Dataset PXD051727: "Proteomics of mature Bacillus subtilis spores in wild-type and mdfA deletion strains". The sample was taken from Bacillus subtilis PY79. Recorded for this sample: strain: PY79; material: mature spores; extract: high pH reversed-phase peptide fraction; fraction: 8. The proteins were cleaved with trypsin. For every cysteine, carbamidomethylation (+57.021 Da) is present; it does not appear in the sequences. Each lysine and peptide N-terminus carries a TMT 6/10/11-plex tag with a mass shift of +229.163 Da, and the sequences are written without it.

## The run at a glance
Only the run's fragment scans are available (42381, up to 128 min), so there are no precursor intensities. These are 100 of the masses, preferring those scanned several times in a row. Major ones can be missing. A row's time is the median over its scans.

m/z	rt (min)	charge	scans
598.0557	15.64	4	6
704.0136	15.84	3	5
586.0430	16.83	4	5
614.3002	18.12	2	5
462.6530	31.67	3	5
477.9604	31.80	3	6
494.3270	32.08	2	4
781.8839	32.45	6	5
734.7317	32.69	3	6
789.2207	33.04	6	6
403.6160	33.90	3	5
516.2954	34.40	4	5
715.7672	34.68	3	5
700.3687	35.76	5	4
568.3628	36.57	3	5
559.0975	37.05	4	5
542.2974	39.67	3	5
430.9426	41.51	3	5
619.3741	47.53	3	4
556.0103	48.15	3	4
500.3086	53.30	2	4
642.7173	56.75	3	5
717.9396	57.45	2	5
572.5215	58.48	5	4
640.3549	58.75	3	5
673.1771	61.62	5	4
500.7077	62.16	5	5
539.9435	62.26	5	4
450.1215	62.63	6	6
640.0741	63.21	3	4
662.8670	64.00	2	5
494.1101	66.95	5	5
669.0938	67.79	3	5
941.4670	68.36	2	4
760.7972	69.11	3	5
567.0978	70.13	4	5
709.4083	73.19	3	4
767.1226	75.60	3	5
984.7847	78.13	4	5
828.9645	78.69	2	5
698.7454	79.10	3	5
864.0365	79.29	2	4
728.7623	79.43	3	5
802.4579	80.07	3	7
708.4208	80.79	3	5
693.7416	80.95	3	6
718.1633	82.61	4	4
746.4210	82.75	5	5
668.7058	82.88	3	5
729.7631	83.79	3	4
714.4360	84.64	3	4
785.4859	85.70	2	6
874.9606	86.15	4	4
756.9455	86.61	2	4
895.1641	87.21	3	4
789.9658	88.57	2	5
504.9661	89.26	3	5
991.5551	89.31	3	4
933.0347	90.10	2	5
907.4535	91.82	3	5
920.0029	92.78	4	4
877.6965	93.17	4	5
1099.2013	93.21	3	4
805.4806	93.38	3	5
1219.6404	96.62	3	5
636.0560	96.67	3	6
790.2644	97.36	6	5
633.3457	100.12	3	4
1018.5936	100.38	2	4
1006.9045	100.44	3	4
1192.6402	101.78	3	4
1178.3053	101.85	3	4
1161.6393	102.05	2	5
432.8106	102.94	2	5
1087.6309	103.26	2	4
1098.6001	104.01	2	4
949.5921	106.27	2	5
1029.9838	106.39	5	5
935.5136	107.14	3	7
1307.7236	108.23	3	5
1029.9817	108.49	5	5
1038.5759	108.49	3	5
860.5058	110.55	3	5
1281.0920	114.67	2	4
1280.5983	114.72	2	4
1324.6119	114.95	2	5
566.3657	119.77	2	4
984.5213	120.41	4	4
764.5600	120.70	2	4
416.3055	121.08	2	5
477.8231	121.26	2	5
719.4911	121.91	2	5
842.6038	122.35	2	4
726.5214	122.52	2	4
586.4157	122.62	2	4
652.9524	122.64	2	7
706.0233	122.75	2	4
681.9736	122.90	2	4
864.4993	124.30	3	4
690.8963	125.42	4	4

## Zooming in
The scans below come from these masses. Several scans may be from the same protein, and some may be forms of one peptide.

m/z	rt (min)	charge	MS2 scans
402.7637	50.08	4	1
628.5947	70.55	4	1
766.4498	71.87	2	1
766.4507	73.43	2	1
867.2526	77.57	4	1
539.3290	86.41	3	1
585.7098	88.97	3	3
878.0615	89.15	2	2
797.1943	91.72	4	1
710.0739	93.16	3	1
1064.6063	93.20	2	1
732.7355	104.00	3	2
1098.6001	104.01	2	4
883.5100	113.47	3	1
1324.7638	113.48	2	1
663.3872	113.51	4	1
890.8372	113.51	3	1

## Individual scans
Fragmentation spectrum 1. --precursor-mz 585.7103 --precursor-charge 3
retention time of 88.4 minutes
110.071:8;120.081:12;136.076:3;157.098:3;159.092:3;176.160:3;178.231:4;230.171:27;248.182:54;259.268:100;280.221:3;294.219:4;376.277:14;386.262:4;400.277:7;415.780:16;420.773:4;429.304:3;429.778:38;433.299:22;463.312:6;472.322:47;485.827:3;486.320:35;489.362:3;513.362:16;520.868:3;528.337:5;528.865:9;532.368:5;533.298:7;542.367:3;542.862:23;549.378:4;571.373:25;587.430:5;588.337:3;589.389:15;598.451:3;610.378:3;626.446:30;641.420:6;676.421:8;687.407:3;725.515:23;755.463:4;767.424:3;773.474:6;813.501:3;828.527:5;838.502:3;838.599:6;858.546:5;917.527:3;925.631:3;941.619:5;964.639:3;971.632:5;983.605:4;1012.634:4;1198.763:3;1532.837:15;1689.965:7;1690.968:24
Suggested sequence: GLLIVLSGPSGVGK
Assignment confidence: firm, 99%
Source protein: Guanylate kinase (gmk, O34328)
Annotation: tag ion = 230.171 | y1+ = 376.277 | b2+ = 400.277 | y2+ = 433.299 | b3+ = 513.362 | y3+ = 532.368 | y4+ = 589.389 | a4+ = 598.451 | b4+ = 626.446 | y5+ = 676.421 | b5+ = 725.515 | y6-H2O+ = 755.463 | y6+ = 773.474 | b6+ = 838.599 | y8+ = 917.527 | b7+ = 925.631 | b8-H2O+ = 964.639

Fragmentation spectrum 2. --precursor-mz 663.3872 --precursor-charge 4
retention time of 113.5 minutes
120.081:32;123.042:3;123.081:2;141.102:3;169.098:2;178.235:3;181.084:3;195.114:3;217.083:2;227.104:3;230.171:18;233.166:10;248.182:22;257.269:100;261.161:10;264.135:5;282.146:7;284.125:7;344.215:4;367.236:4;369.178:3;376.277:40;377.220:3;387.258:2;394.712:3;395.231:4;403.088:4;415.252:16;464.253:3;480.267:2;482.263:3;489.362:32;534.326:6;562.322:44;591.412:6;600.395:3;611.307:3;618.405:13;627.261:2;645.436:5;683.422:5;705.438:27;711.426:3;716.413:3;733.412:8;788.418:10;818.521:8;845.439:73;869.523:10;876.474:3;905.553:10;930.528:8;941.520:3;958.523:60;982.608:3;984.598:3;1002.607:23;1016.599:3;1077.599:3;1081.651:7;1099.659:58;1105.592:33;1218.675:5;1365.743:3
Suggested sequence: NAFPEGLFIFLAPPSLSELK isolated at M+2
Assignment confidence: firm, 99%
Source protein: Guanylate kinase (gmk, O34328)
Annotation: imm. F = 120.081 | int. AP-CO = 141.102 | int. AP = 169.098 | int. PP = 195.114 | int. SE = 217.083 | int. PE = 227.104 | tag ion = 230.171 | int. LF-CO = 233.166 | int. LF = 261.161 | int. PPS-H2O = 264.135 | int. PPS = 282.146 | int. PEG = 284.125 | b1+ = 344.215 | y1+ = 376.277 | a2+ = 387.258 | int. PPSL = 395.231 | b2+ = 415.252 | int. PPSLS = 482.263 | y2+ = 489.362 | a3+ = 534.326 | b3+ = 562.322 | y3-H2O+ = 600.395 | int. PPSLSE = 611.307 | y3+ = 618.405 | y4+ = 705.438 | b5+ = 788.418 | y5+ = 818.521 | b6+ = 845.439 | y6+ = 905.553 | a7+ = 930.528 | b7+ = 958.523 | y7-H2O+ = 984.598 | y7+ = 1002.607 | a8+ = 1077.599 | y8-H2O+ = 1081.651 | y8+ = 1099.659 | b8+ = 1105.592 | b9+ = 1218.675 | b10+ = 1365.743

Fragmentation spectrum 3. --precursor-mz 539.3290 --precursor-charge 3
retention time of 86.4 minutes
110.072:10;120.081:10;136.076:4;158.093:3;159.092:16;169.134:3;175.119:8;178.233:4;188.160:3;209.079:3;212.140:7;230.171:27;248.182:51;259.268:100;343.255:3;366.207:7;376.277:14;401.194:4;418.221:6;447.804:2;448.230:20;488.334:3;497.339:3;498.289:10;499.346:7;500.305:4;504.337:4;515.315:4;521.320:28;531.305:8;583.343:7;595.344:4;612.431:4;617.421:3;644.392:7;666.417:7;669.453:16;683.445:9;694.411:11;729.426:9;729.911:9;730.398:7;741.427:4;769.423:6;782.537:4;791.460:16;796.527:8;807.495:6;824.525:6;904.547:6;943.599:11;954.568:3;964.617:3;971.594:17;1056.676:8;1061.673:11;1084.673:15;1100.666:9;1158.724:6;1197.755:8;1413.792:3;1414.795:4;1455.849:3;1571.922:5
Suggested sequence: ERPVIFILWGR isolated at M+1
Assignment confidence: firm, 99%
Source protein: Uracil-DNA glycosylase (ung, P39615)
Annotation: imm. F = 120.081 | y1-NH3+ = 158.093 | imm. W = 159.092 | y1+ = 175.119 | tag ion = 230.171 | y3-NH3+ = 401.194 | y3+ = 418.221 | b2-NH3+ = 498.289 | b2+ = 515.315 | y4+ = 531.305 | b3-NH3+ = 595.344 | y5+ = 644.392 | b4-NH3+ = 694.411 | y6+ = 791.460 | a5+ = 796.527 | b5-NH3+ = 807.495 | b5+ = 824.525 | y7+ = 904.547 | a6+ = 943.599 | b6-NH3+ = 954.568 | b6+ = 971.594 | a7+ = 1056.676 | b7+ = 1084.673 | y9+ = 1100.666 | b8+ = 1197.755

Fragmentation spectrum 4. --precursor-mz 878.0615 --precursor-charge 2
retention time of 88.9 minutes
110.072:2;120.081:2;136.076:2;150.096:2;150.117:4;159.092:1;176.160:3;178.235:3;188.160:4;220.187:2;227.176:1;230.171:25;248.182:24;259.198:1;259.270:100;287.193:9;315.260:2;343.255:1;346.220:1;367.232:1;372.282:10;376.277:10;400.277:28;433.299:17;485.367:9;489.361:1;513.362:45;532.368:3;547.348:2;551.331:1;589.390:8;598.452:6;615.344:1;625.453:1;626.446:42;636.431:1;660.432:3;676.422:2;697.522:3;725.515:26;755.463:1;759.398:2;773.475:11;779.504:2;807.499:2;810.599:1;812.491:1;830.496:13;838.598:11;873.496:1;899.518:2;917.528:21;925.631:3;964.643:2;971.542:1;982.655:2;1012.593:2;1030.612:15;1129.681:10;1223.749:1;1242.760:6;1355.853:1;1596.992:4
The same neutral mass as scan 1, in a different charge state. Shared peaks include that scan's b7+, y1+, y2+, y3+, y4+, y5+, y6+ and y8+.
Suggested sequence: GLLIVLSGPSGVGK
Assignment confidence: firm, 99%
Source protein: Guanylate kinase (gmk, O34328)
Annotation: int. LL = 227.176 | tag ion = 230.171 | a1+ = 259.198 | b1+ = 287.193 | a2+ = 372.282 | y1+ = 376.277 | b2+ = 400.277 | y2+ = 433.299 | a3+ = 485.367 | b3+ = 513.362 | y3+ = 532.368 | y4+ = 589.390 | a4+ = 598.452 | b4+ = 626.446 | y5+ = 676.422 | a5+ = 697.522 | b5+ = 725.515 | y6-H2O+ = 755.463 | y6+ = 773.475 | a6+ = 810.599 | y7-H2O+ = 812.491 | y7+ = 830.496 | b6+ = 838.598 | y8-H2O+ = 899.518 | y8+ = 917.528 | b7+ = 925.631 | b8-H2O+ = 964.643 | b8+ = 982.655 | y9-H2O+ = 1012.593 | y9+ = 1030.612 | y10+ = 1129.681 | y11+ = 1242.760 | y12+ = 1355.853

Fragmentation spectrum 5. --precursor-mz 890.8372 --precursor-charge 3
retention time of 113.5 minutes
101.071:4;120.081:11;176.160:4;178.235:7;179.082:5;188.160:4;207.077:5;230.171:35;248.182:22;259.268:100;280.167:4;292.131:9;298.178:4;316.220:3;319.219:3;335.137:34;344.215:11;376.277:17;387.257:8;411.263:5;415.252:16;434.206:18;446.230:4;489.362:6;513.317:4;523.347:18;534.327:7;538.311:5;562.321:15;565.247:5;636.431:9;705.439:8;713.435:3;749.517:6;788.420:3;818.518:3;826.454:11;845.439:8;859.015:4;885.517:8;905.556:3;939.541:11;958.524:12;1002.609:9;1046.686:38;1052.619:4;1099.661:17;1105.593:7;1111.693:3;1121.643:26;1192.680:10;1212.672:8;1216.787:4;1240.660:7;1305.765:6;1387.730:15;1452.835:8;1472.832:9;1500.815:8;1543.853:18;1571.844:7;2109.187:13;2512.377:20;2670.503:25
Suggested sequence: unassigned

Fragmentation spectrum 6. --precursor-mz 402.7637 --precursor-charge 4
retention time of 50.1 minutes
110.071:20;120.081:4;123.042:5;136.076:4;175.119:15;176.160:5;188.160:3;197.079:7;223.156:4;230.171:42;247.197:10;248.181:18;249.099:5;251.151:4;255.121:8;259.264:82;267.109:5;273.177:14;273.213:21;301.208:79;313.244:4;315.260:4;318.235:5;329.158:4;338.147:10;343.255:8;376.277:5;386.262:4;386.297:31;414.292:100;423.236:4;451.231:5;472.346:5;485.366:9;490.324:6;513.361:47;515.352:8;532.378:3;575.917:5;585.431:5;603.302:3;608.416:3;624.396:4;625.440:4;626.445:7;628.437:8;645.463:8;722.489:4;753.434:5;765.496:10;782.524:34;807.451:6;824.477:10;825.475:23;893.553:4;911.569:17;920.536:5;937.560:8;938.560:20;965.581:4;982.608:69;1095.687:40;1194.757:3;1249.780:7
Suggested sequence: AIVLAEHLKR
Assignment confidence: firm, 99%
Source protein: Guanylate kinase (gmk, O34328)
Annotation: imm. H = 110.071 | y1+ = 175.119 | int. HL-CO = 223.156 | tag ion = 230.171 | int. EH-H2O = 249.099 | int. HL = 251.151 | int. EH = 267.109 | a1+ = 273.213 | b1+ = 301.208 | int. AEH = 338.147 | a2+ = 386.297 | b2+ = 414.292 | int. LAEH = 451.231 | a3+ = 485.366 | b3+ = 513.361 | y2-NH3+ = 515.352 | y2+ = 532.378 | b4+ = 626.445 | y3-NH3+ = 628.437 | y3+ = 645.463 | y4-NH3+ = 765.496 | y4+ = 782.524 | y5-H2O+ = 893.553 | y5+ = 911.569 | y6-NH3+ = 965.581 | y6+ = 982.608 | y7+ = 1095.687 | y8+ = 1194.757

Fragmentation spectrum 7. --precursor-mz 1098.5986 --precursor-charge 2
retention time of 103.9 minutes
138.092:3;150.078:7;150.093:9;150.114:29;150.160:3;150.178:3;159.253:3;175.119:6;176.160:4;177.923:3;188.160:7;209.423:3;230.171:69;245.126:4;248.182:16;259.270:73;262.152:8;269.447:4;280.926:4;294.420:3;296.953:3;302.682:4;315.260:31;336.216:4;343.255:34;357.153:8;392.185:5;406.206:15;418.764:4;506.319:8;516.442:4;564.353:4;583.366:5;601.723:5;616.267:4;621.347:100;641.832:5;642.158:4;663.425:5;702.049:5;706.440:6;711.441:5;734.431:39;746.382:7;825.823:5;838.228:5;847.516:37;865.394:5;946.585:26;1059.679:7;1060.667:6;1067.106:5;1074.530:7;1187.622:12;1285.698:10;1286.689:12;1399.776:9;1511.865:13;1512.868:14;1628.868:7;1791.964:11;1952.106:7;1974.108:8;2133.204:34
Suggested sequence: IYDLIVLNNVLGGSM(ox)SSR
Assignment confidence: firm, 99%
Source protein: Uncharacterized zinc protease YmxG (ymxG, Q04805)
Annotation: y1+ = 175.119 | tag ion = 230.171 | y2-NH3+ = 245.126 | y2+ = 262.152 | a1+ = 315.260 | b1+ = 343.255 | int. YDL = 392.185 | b2+ = 506.319 | b3+ = 621.347 | a4+ = 706.440 | b4+ = 734.431 | y8-CH4SO+ = 746.382 | b5+ = 847.516 | b6+ = 946.585 | y13-CH4SO+ = 1285.698 | y15-CH4SO+ = 1511.865 | y15-CH4SO+ 13C = 1512.868

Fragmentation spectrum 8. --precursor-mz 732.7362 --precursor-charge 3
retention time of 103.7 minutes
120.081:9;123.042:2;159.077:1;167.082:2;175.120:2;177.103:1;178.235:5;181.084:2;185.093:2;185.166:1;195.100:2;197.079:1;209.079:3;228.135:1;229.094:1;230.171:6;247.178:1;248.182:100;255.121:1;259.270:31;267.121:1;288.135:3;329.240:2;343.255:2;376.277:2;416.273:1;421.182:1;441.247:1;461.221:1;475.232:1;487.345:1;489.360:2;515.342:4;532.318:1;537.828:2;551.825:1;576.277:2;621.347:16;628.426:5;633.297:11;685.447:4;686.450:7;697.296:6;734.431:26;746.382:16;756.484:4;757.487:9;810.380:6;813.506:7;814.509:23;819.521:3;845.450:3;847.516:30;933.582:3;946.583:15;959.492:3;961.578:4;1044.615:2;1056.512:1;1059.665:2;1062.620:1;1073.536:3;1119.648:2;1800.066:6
The same neutral mass as scan 7, in a different charge state and at about the same time. Shared peaks include that scan's b1+, b3+, b4+, b5+, b6+ and y1+.
Suggested sequence: IYDLIVLNNVLGGSM(ox)SSR
Assignment confidence: firm, 99%
Source protein: Uncharacterized zinc protease YmxG (ymxG, Q04805)
Annotation: y1+ = 175.120 | int. LGG = 228.135 | tag ion = 230.171 | b1+ = 343.255 | int. VLNN = 441.247 | y6-CH4SO+ = 576.277 | b3+ = 621.347 | y7-CH4SO+ = 633.297 | y7+ = 697.296 | b4+ = 734.431 | y8-CH4SO+ = 746.382 | y8+ = 810.380 | a5+ = 819.521 | y9-CH4SO+ = 845.450 | b5+ = 847.516 | b6+ = 946.583 | y10-CH4SO+ = 959.492 | b7+ = 1059.665 | y11-CH4SO+ = 1073.536

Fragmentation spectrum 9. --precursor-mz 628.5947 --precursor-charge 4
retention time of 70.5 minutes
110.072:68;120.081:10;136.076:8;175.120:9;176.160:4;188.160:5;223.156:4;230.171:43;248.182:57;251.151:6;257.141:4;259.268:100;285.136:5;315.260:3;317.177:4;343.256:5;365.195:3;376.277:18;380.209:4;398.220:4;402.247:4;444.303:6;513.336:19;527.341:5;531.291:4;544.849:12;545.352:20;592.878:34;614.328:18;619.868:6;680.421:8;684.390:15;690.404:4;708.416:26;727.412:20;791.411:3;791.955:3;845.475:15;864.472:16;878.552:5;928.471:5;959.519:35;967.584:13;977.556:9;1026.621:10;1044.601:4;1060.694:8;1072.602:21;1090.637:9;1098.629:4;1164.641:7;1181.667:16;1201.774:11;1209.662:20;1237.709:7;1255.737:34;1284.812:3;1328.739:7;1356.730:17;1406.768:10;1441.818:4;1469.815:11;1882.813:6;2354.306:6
Suggested sequence: LTTYHNLHFLLHLM(ox)EQVR isolated at M+1
Assignment confidence: firm, 99%
Source protein: Queuine tRNA-ribosyltransferase (tgt, O32053)
Annotation: imm. H = 110.072 | imm. F = 120.081 | imm. Y = 136.076 | y1+ = 175.120 | tag ion = 230.171 | y4-H2O++ = 257.141 | a1+ = 315.260 | b1+ = 343.256 | int. HNL = 365.195 | int. LHF = 398.220 | y3+ = 402.247 | b2+ = 444.303 | b3-H2O+ = 527.341 | y4+ = 531.291 | b3+ = 545.352 | y5-CH4SO+ = 614.328 | a4+ = 680.421 | b4-H2O+ = 690.404 | b4+ = 708.416 | y6-CH4SO+ = 727.412 | y6+ = 791.411 | b11++ = 791.955 | b5+ = 845.475 | y7-CH4SO+ = 864.472 | y7+ = 928.471 | b6+ = 959.519 | y8-CH4SO+ = 977.556 | a7+ = 1044.601 | b7+ = 1072.602 | y9-CH4SO+ = 1090.637 | a8+ = 1181.667 | b8+ = 1209.662 | y10-CH4SO+ = 1237.709 | a9+ = 1328.739 | b9+ = 1356.730 | a10+ = 1441.818 | b10+ = 1469.815

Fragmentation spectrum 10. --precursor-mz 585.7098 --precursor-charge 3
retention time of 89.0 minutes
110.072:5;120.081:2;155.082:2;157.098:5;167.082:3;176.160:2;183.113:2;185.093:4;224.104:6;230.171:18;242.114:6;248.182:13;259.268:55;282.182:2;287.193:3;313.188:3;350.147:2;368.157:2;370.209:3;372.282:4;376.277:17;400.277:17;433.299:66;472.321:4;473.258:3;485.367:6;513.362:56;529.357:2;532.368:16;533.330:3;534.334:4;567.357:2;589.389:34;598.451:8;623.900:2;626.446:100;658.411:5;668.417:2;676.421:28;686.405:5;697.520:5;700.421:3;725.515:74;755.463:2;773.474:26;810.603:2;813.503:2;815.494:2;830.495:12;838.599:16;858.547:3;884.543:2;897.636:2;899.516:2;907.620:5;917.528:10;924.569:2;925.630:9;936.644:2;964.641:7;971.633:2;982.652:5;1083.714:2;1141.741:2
Same neutral mass as scan 4, in a different charge state and at about the same time. The peaks in common include that scan's y1+, y2+, y3+, y4+, y5+, y6+, y7+ and y8+.
Suggested sequence: GLLIVLSGPSGVGK
Assignment confidence: firm, 99%
Source protein: Guanylate kinase (gmk, O34328)
Annotation: int. GP = 155.082 | int. GV = 157.098 | int. PS-H2O = 167.082 | int. PS = 185.093 | int. SGP-H2O = 224.104 | tag ion = 230.171 | int. SGP = 242.114 | b1+ = 287.193 | a2+ = 372.282 | y1+ = 376.277 | b2+ = 400.277 | y2+ = 433.299 | a3+ = 485.367 | b3+ = 513.362 | y3+ = 532.368 | y4+ = 589.389 | a4+ = 598.451 | b4+ = 626.446 | y5-H2O+ = 658.411 | y5+ = 676.421 | a5+ = 697.520 | b5+ = 725.515 | y6-H2O+ = 755.463 | y6+ = 773.474 | a6+ = 810.603 | y7+ = 830.495 | b6+ = 838.599 | a7+ = 897.636 | y8-H2O+ = 899.516 | b7-H2O+ = 907.620 | y8+ = 917.528 | b7+ = 925.630 | b8-H2O+ = 964.641 | b8+ = 982.652

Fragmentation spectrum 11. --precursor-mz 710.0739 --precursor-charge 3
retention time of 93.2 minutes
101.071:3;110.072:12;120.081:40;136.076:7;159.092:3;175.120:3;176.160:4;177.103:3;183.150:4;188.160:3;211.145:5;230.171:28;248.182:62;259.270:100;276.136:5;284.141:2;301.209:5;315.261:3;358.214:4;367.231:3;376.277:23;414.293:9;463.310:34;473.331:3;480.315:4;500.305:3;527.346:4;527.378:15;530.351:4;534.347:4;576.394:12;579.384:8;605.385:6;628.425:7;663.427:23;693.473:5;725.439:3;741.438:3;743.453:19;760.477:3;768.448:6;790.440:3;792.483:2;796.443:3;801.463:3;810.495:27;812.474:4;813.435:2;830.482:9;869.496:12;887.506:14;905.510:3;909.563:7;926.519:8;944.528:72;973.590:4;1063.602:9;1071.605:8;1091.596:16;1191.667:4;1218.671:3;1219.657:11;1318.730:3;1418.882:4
Suggested sequence: AILTDSGGFQVFSLSK
Assignment confidence: firm, 99%
Source protein: Queuine tRNA-ribosyltransferase (tgt, O32053)
Annotation: imm. Q = 101.071 | imm. F = 120.081 | tag ion = 230.171 | int. FQ = 276.136 | b1+ = 301.209 | y1+ = 376.277 | b2+ = 414.293 | y2+ = 463.310 | b3+ = 527.378 | y3+ = 576.394 | b4+ = 628.425 | y4+ = 663.427 | b5-H2O+ = 725.439 | b5+ = 743.453 | y5-H2O+ = 792.483 | y5+ = 810.495 | b6-H2O+ = 812.474 | b6+ = 830.482 | b7-H2O+ = 869.496 | b7+ = 887.506 | y15-H2O++ = 905.510 | y6+ = 909.563 | b8-H2O+ = 926.519 | b8+ = 944.528 | a9+ = 1063.602 | b9+ = 1091.596 | a10+ = 1191.667 | b10+ = 1219.657 | b11+ = 1318.730

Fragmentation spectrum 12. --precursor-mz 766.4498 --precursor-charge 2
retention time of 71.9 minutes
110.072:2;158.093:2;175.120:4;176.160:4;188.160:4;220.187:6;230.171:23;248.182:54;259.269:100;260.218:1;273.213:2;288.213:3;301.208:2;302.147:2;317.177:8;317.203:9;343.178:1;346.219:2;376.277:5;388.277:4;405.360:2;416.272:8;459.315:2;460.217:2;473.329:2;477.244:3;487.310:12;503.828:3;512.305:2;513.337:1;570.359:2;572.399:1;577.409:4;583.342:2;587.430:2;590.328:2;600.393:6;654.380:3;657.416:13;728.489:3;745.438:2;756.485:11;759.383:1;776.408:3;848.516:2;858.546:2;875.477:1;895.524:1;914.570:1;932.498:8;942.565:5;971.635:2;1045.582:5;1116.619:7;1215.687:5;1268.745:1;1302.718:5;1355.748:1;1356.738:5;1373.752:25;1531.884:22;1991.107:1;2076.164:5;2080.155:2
Suggested sequence: SVAIGVWIGTGSR
Assignment confidence: good, 90%
Source protein: Uncharacterized zinc protease YmxG (ymxG, Q04805)
Annotation: y1-NH3+ = 158.093 | y1+ = 175.120 | tag ion = 230.171 | y3-NH3+ = 302.147 | b1+ = 317.203 | int. GVW = 343.178 | a2+ = 388.277 | b2+ = 416.272 | a3+ = 459.315 | y5-NH3+ = 460.217 | y5+ = 477.244 | b3+ = 487.310 | a4+ = 572.399 | y6+ = 590.328 | b4+ = 600.393 | b5+ = 657.416 | a6+ = 728.489 | b6+ = 756.485 | y7-NH3+ = 759.383 | y7+ = 776.408 | y8+ = 875.477 | a7+ = 914.570 | y9+ = 932.498 | b7+ = 942.565 | y10+ = 1045.582 | y11+ = 1116.619 | y12+ = 1215.687 | precursor+ = 1531.884

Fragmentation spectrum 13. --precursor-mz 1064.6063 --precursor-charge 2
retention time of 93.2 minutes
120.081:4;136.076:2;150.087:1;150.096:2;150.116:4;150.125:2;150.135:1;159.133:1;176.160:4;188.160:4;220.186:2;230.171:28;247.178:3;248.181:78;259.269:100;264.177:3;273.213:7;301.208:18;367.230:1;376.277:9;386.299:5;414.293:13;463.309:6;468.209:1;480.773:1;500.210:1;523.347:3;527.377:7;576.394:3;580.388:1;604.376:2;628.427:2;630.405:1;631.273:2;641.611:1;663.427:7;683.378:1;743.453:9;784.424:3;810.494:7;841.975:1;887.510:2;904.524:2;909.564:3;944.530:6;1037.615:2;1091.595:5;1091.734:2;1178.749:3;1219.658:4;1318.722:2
Same neutral mass as scan 11, in a different charge state and at about the same time. Recurring here: that scan's b10+, b11+, y1+, y2+, y3+, y4+, y5+ and y6+.
Suggested sequence: AILTDSGGFQVFSLSK
Assignment confidence: firm, 99%
Source protein: Queuine tRNA-ribosyltransferase (tgt, O32053)
Annotation: imm. F = 120.081 | tag ion = 230.171 | a1+ = 273.213 | b1+ = 301.208 | y1+ = 376.277 | a2+ = 386.299 | b2+ = 414.293 | y2+ = 463.309 | b3+ = 527.377 | y3+ = 576.394 | b4+ = 628.427 | y4+ = 663.427 | b5+ = 743.453 | y5+ = 810.494 | b7+ = 887.510 | y6+ = 909.564 | b8+ = 944.530 | y7+ = 1037.615 | b9+ = 1091.595 | b10+ = 1219.658 | b11+ = 1318.722

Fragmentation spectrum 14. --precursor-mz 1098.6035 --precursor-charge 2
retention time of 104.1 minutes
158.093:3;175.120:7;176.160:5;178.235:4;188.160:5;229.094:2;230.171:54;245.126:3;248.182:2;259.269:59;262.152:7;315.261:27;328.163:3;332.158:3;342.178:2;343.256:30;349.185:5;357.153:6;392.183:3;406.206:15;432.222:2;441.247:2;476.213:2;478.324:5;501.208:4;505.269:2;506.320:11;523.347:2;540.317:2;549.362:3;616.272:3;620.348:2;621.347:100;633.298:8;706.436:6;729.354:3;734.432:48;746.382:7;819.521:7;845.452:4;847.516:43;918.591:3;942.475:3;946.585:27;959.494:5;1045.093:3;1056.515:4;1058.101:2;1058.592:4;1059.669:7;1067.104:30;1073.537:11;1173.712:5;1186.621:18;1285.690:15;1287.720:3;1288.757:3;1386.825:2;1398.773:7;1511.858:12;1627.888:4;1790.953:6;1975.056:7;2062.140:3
The same neutral mass as scan 8, in a different charge state and at about the same time. The peaks in common include that scan's b1+, b3+, b4+, b5+, b6+, b7+ and y1+.
Suggested sequence: IYDLIVLNNVLGGSM(ox)SSR
Assignment confidence: firm, 99%
Source protein: Uncharacterized zinc protease YmxG (ymxG, Q04805)
Annotation: y1-NH3+ = 158.093 | y1+ = 175.120 | int. NN = 229.094 | tag ion = 230.171 | y2-NH3+ = 245.126 | y2+ = 262.152 | a1+ = 315.261 | int. NNV = 328.163 | y3-NH3+ = 332.158 | int. LNN = 342.178 | b1+ = 343.256 | y3+ = 349.185 | int. YDL = 392.183 | y4-CH4SO+ = 432.222 | int. VLNN = 441.247 | a2+ = 478.324 | int. YDLI = 505.269 | b2+ = 506.320 | b3+ = 621.347 | y7-CH4SO+ = 633.298 | a4+ = 706.436 | b4+ = 734.432 | y8-CH4SO+ = 746.382 | a5+ = 819.521 | y9-CH4SO+ = 845.452 | b5+ = 847.516 | a6+ = 918.591 | b6+ = 946.585 | y10-CH4SO+ = 959.494 | b7+ = 1059.669 | y11-CH4SO+ = 1073.537 | b8+ = 1173.712 | y12-CH4SO+ = 1186.621 | y13-CH4SO+ = 1285.690 | b10+ = 1386.825 | y14-CH4SO+ = 1398.773 | y15-CH4SO+ = 1511.858

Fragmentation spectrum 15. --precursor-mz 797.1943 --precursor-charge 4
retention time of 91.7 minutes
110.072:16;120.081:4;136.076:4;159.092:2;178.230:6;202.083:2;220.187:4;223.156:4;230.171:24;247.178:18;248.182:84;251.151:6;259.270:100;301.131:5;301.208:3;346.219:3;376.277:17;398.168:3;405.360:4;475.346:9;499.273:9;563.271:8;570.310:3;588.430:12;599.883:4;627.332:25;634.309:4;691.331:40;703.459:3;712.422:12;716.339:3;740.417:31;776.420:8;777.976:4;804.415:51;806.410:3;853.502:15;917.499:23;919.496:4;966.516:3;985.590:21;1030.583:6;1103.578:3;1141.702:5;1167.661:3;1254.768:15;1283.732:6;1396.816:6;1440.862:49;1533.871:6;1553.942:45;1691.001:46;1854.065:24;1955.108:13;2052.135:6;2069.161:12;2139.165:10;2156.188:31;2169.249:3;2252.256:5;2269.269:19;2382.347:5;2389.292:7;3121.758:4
Suggested sequence: AM(ox)DAGIILSNTYHLWLRPGQDIVK
Assignment confidence: firm, 99%
Source protein: Queuine tRNA-ribosyltransferase (tgt, O32053)
Annotation: imm. H = 110.072 | imm. Y = 136.076 | imm. W = 159.092 | int. SN = 202.083 | int. HL-CO = 223.156 | tag ion = 230.171 | int. HL = 251.151 | int. YH = 301.131 | b1+ = 301.208 | y1+ = 376.277 | int. PGQD = 398.168 | y2+ = 475.346 | b3-CH4SO+ = 499.273 | b3+ = 563.271 | b4-CH4SO+ = 570.310 | y3+ = 588.430 | b5-CH4SO+ = 627.332 | b4+ = 634.309 | b5+ = 691.331 | y4+ = 703.459 | y10-NH3++ = 712.422 | b6-CH4SO+ = 740.417 | a6+ = 776.420 | b6+ = 804.415 | b7-CH4SO+ = 853.502 | b7+ = 917.499 | y7+ = 985.590 | b8+ = 1030.583 | y8+ = 1141.702 | b10-CH4SO+ = 1167.661 | y9+ = 1254.768 | y10+ = 1440.862 | y11+ = 1553.942 | y12+ = 1691.001 | y13+ = 1854.065 | y14+ = 1955.108 | y15-NH3+ = 2052.135 | y15+ = 2069.161 | y16-NH3+ = 2139.165 | y16+ = 2156.188 | y17-NH3+ = 2252.256 | y17+ = 2269.269 | y18+ = 2382.347

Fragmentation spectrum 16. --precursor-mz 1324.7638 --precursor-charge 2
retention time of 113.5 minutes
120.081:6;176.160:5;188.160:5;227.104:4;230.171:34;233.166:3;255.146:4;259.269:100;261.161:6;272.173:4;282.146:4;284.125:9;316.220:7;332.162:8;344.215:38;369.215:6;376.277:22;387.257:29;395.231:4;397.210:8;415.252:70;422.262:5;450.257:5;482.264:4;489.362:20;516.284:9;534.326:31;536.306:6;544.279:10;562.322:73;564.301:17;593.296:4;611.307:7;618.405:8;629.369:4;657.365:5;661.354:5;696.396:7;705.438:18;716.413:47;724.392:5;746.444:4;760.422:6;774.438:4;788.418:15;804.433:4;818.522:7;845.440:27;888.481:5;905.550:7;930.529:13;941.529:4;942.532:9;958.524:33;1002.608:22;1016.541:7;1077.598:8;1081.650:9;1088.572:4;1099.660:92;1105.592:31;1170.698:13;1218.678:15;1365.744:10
Suggested sequence: NAFPEGLFIFLAPPSLSELK
Assignment confidence: firm, 99%
Source protein: Guanylate kinase (gmk, O34328)
Annotation: imm. F = 120.081 | int. PE = 227.104 | tag ion = 230.171 | int. LF-CO = 233.166 | int. LF = 261.161 | int. PPS = 282.146 | int. PEG = 284.125 | a1+ = 316.220 | b1+ = 344.215 | y1+ = 376.277 | a2+ = 387.257 | int. PPSL = 395.231 | int. PEGL = 397.210 | b2+ = 415.252 | int. PPSLS = 482.264 | y2+ = 489.362 | a3+ = 534.326 | int. PEGLF = 544.279 | b3+ = 562.322 | int. PPSLSE = 611.307 | y3+ = 618.405 | int. PEGLFI = 657.365 | y4+ = 705.438 | a5+ = 760.422 | b5+ = 788.418 | y5+ = 818.522 | b6+ = 845.440 | y6+ = 905.550 | a7+ = 930.529 | b7+ = 958.524 | y7+ = 1002.608 | a8+ = 1077.598 | y8-H2O+ = 1081.650 | b8-NH3+ = 1088.572 | y8+ = 1099.660 | b8+ = 1105.592 | y9+ = 1170.698 | b9+ = 1218.678 | b10+ = 1365.744

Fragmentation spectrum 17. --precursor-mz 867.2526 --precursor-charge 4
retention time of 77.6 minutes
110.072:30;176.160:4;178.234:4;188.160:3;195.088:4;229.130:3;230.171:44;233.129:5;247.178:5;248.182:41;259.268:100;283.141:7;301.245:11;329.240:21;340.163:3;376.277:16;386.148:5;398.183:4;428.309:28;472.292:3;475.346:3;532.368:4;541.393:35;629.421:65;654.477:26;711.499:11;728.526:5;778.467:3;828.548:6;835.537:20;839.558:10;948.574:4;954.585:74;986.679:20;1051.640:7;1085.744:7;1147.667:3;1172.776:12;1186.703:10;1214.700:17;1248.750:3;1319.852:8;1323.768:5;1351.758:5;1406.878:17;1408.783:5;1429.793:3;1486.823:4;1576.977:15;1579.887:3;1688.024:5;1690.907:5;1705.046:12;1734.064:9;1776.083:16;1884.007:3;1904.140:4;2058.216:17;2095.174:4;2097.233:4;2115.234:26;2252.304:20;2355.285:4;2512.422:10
Suggested sequence: VVILGQDPYHGPGQAQGLSFSVKPGVK
Assignment confidence: firm, 99%
Source protein: Uracil-DNA glycosylase (ung, P39615)
Annotation: imm. H = 110.072 | int. HG = 195.088 | tag ion = 230.171 | int. PGQ = 283.141 | a1+ = 301.245 | b1+ = 329.240 | int. GPGQ = 340.163 | y1+ = 376.277 | int. PYH = 398.183 | b2+ = 428.309 | y2+ = 475.346 | y3+ = 532.368 | b3+ = 541.393 | y4+ = 629.421 | b4+ = 654.477 | b5+ = 711.499 | b6+ = 839.558 | b7+ = 954.585 | y5+ = 986.679 | b8+ = 1051.640 | y6+ = 1085.744 | y7+ = 1172.776 | a9+ = 1186.703 | b9+ = 1214.700 | y8+ = 1319.852 | a10+ = 1323.768 | b10+ = 1351.758 | y9+ = 1406.878 | b11+ = 1408.783 | y11+ = 1576.977 | y12-NH3+ = 1688.024 | b14+ = 1690.907 | y12+ = 1705.046 | y13+ = 1776.083 | y14+ = 1904.140 | y16+ = 2058.216 | y17-H2O+ = 2097.233 | y17+ = 2115.234 | y18+ = 2252.304 | y20+ = 2512.422

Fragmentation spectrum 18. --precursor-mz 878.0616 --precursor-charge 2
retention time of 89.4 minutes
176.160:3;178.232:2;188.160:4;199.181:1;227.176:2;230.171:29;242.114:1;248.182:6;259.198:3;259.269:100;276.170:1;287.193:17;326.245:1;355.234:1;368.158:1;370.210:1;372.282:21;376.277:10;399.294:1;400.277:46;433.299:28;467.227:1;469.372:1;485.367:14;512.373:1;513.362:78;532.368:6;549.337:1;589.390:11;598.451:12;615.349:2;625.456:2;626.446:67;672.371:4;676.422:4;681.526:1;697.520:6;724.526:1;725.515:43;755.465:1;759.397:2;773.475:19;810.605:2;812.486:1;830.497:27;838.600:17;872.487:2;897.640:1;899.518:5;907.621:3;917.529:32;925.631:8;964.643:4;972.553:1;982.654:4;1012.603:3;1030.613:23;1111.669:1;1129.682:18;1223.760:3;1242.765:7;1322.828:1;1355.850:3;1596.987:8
Same precursor as scan 4. The peaks in common include that scan's y5+, y6+, y7+, y8+, y9+, y10+, y11+ and y12+.
Suggested sequence: GLLIVLSGPSGVGK
Assignment confidence: firm, 99%
Source protein: Guanylate kinase (gmk, O34328)
Annotation: int. LL-CO = 199.181 | int. LL = 227.176 | tag ion = 230.171 | int. SGP = 242.114 | a1+ = 259.198 | b1+ = 287.193 | int. LIV = 326.245 | a2+ = 372.282 | y1+ = 376.277 | b2+ = 400.277 | y2+ = 433.299 | a3+ = 485.367 | b3+ = 513.362 | y3+ = 532.368 | y4+ = 589.390 | a4+ = 598.451 | b4+ = 626.446 | y5+ = 676.422 | a5+ = 697.520 | b5+ = 725.515 | y6-H2O+ = 755.465 | y6+ = 773.475 | a6+ = 810.605 | y7-H2O+ = 812.486 | y7+ = 830.497 | b6+ = 838.600 | a7+ = 897.640 | y8-H2O+ = 899.518 | b7-H2O+ = 907.621 | y8+ = 917.529 | b7+ = 925.631 | b8-H2O+ = 964.643 | b8+ = 982.654 | y9-H2O+ = 1012.603 | y9+ = 1030.613 | y10-H2O+ = 1111.669 | y10+ = 1129.682 | b11+ = 1223.760 | y11+ = 1242.765 | b12+ = 1322.828 | y12+ = 1355.850

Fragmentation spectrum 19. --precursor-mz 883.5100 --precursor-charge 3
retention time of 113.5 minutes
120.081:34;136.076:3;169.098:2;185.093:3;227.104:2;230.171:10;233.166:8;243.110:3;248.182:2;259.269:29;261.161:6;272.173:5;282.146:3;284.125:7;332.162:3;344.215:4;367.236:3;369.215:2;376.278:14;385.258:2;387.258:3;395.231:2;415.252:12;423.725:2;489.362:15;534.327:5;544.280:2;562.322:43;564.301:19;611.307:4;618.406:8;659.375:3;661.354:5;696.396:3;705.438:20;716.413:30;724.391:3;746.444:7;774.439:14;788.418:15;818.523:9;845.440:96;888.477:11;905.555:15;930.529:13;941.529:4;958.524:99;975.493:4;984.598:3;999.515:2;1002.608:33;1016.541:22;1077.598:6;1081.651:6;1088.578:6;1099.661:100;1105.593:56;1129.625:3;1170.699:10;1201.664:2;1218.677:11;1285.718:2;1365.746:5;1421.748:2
Same neutral mass as scan 16, in a different charge state and at about the same time. Recurring here: that scan's y2+, y3+, y4+, y5+, y6+, y7+, y8+ and y9+.
Suggested sequence: NAFPEGLFIFLAPPSLSELK
Assignment confidence: firm, 99%
Source protein: Guanylate kinase (gmk, O34328)
Annotation: imm. F = 120.081 | int. AP = 169.098 | int. PS = 185.093 | int. PE = 227.104 | tag ion = 230.171 | int. LF-CO = 233.166 | int. LF = 261.161 | int. PPS = 282.146 | int. PEG = 284.125 | b1+ = 344.215 | y1+ = 376.278 | a2+ = 387.258 | int. PPSL = 395.231 | b2+ = 415.252 | y2+ = 489.362 | a3+ = 534.327 | int. PEGLF = 544.280 | b3+ = 562.322 | int. PPSLSE = 611.307 | y3+ = 618.406 | b4+ = 659.375 | y4+ = 705.438 | b5+ = 788.418 | y5+ = 818.523 | b6+ = 845.440 | y6+ = 905.555 | a7+ = 930.529 | b7+ = 958.524 | y7-H2O+ = 984.598 | y7+ = 1002.608 | a8+ = 1077.598 | y8-H2O+ = 1081.651 | y8+ = 1099.661 | b8+ = 1105.593 | y9+ = 1170.699 | b9+ = 1218.677 | b10+ = 1365.746

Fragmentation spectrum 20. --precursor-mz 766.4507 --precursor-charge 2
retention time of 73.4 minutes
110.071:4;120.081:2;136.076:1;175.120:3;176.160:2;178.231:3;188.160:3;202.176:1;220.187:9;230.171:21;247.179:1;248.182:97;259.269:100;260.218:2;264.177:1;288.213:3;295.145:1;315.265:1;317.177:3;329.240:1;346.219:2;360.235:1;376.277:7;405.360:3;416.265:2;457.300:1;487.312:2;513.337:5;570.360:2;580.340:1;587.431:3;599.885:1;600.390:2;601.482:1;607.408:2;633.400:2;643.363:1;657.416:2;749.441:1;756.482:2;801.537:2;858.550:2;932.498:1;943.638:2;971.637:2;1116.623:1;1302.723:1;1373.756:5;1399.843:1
The same precursor as scan 12, but 2 min later. Recurring here: that scan's b2+, b3+, b4+, b5+, b6+, y1+, y9+ and y11+.
Suggested sequence: SVAIGVWIGTGSR
Assignment confidence: good, 90%
Source protein: Uncharacterized zinc protease YmxG (ymxG, Q04805)
Annotation: y1+ = 175.120 | tag ion = 230.171 | b2+ = 416.265 | b3+ = 487.312 | b4+ = 600.390 | b5+ = 657.416 | b6+ = 756.482 | y9+ = 932.498 | y11+ = 1116.623

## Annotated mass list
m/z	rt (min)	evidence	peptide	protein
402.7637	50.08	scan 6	AIVLAEHLKR	gmk
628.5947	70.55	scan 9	LTTYHNLHFLLHLM(ox)EQVR isolated at M+1	tgt
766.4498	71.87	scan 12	SVAIGVWIGTGSR	ymxG
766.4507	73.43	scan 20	SVAIGVWIGTGSR	ymxG
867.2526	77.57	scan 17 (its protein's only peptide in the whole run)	VVILGQDPYHGPGQAQGLSFSVKPGVK	ung (rests on one peptide)
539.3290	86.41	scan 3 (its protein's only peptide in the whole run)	ERPVIFILWGR isolated at M+1	ung (rests on one peptide)
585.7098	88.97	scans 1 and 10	GLLIVLSGPSGVGK	gmk
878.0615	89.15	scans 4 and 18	GLLIVLSGPSGVGK	gmk
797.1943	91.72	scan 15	AM(ox)DAGIILSNTYHLWLRPGQDIVK	tgt
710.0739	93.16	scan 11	AILTDSGGFQVFSLSK	tgt
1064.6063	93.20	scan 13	AILTDSGGFQVFSLSK	tgt
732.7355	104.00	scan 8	IYDLIVLNNVLGGSM(ox)SSR	ymxG
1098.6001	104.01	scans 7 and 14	IYDLIVLNNVLGGSM(ox)SSR	ymxG
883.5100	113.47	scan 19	NAFPEGLFIFLAPPSLSELK	gmk
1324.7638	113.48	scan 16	NAFPEGLFIFLAPPSLSELK	gmk
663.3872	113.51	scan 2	NAFPEGLFIFLAPPSLSELK isolated at M+2	gmk
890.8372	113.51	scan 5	no label	-

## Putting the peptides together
- Scans 1, 2, 4, 6, 10, 16, 18 and 19: 3 peptides of Guanylate kinase (gmk, O34328). These scans cover residues 5-18, 113-132 and 181-190 of its 204 residues.
- Scans 3 and 17: 2 peptides of Uracil-DNA glycosylase (ung, P39615). These scans cover residues 59-85 and 156-166 of its 225 residues.
- Scans 7, 8, 12, 14 and 20: 2 peptides of Uncharacterized zinc protease YmxG (ymxG, Q04805). These scans cover residues 23-35 and 251-268 of its 409 residues.
- Scans 9, 11, 13 and 15: 3 peptides of Queuine tRNA-ribosyltransferase (tgt, O32053). These scans cover residues 55-78, 92-107 and 335-352 of its 381 residues.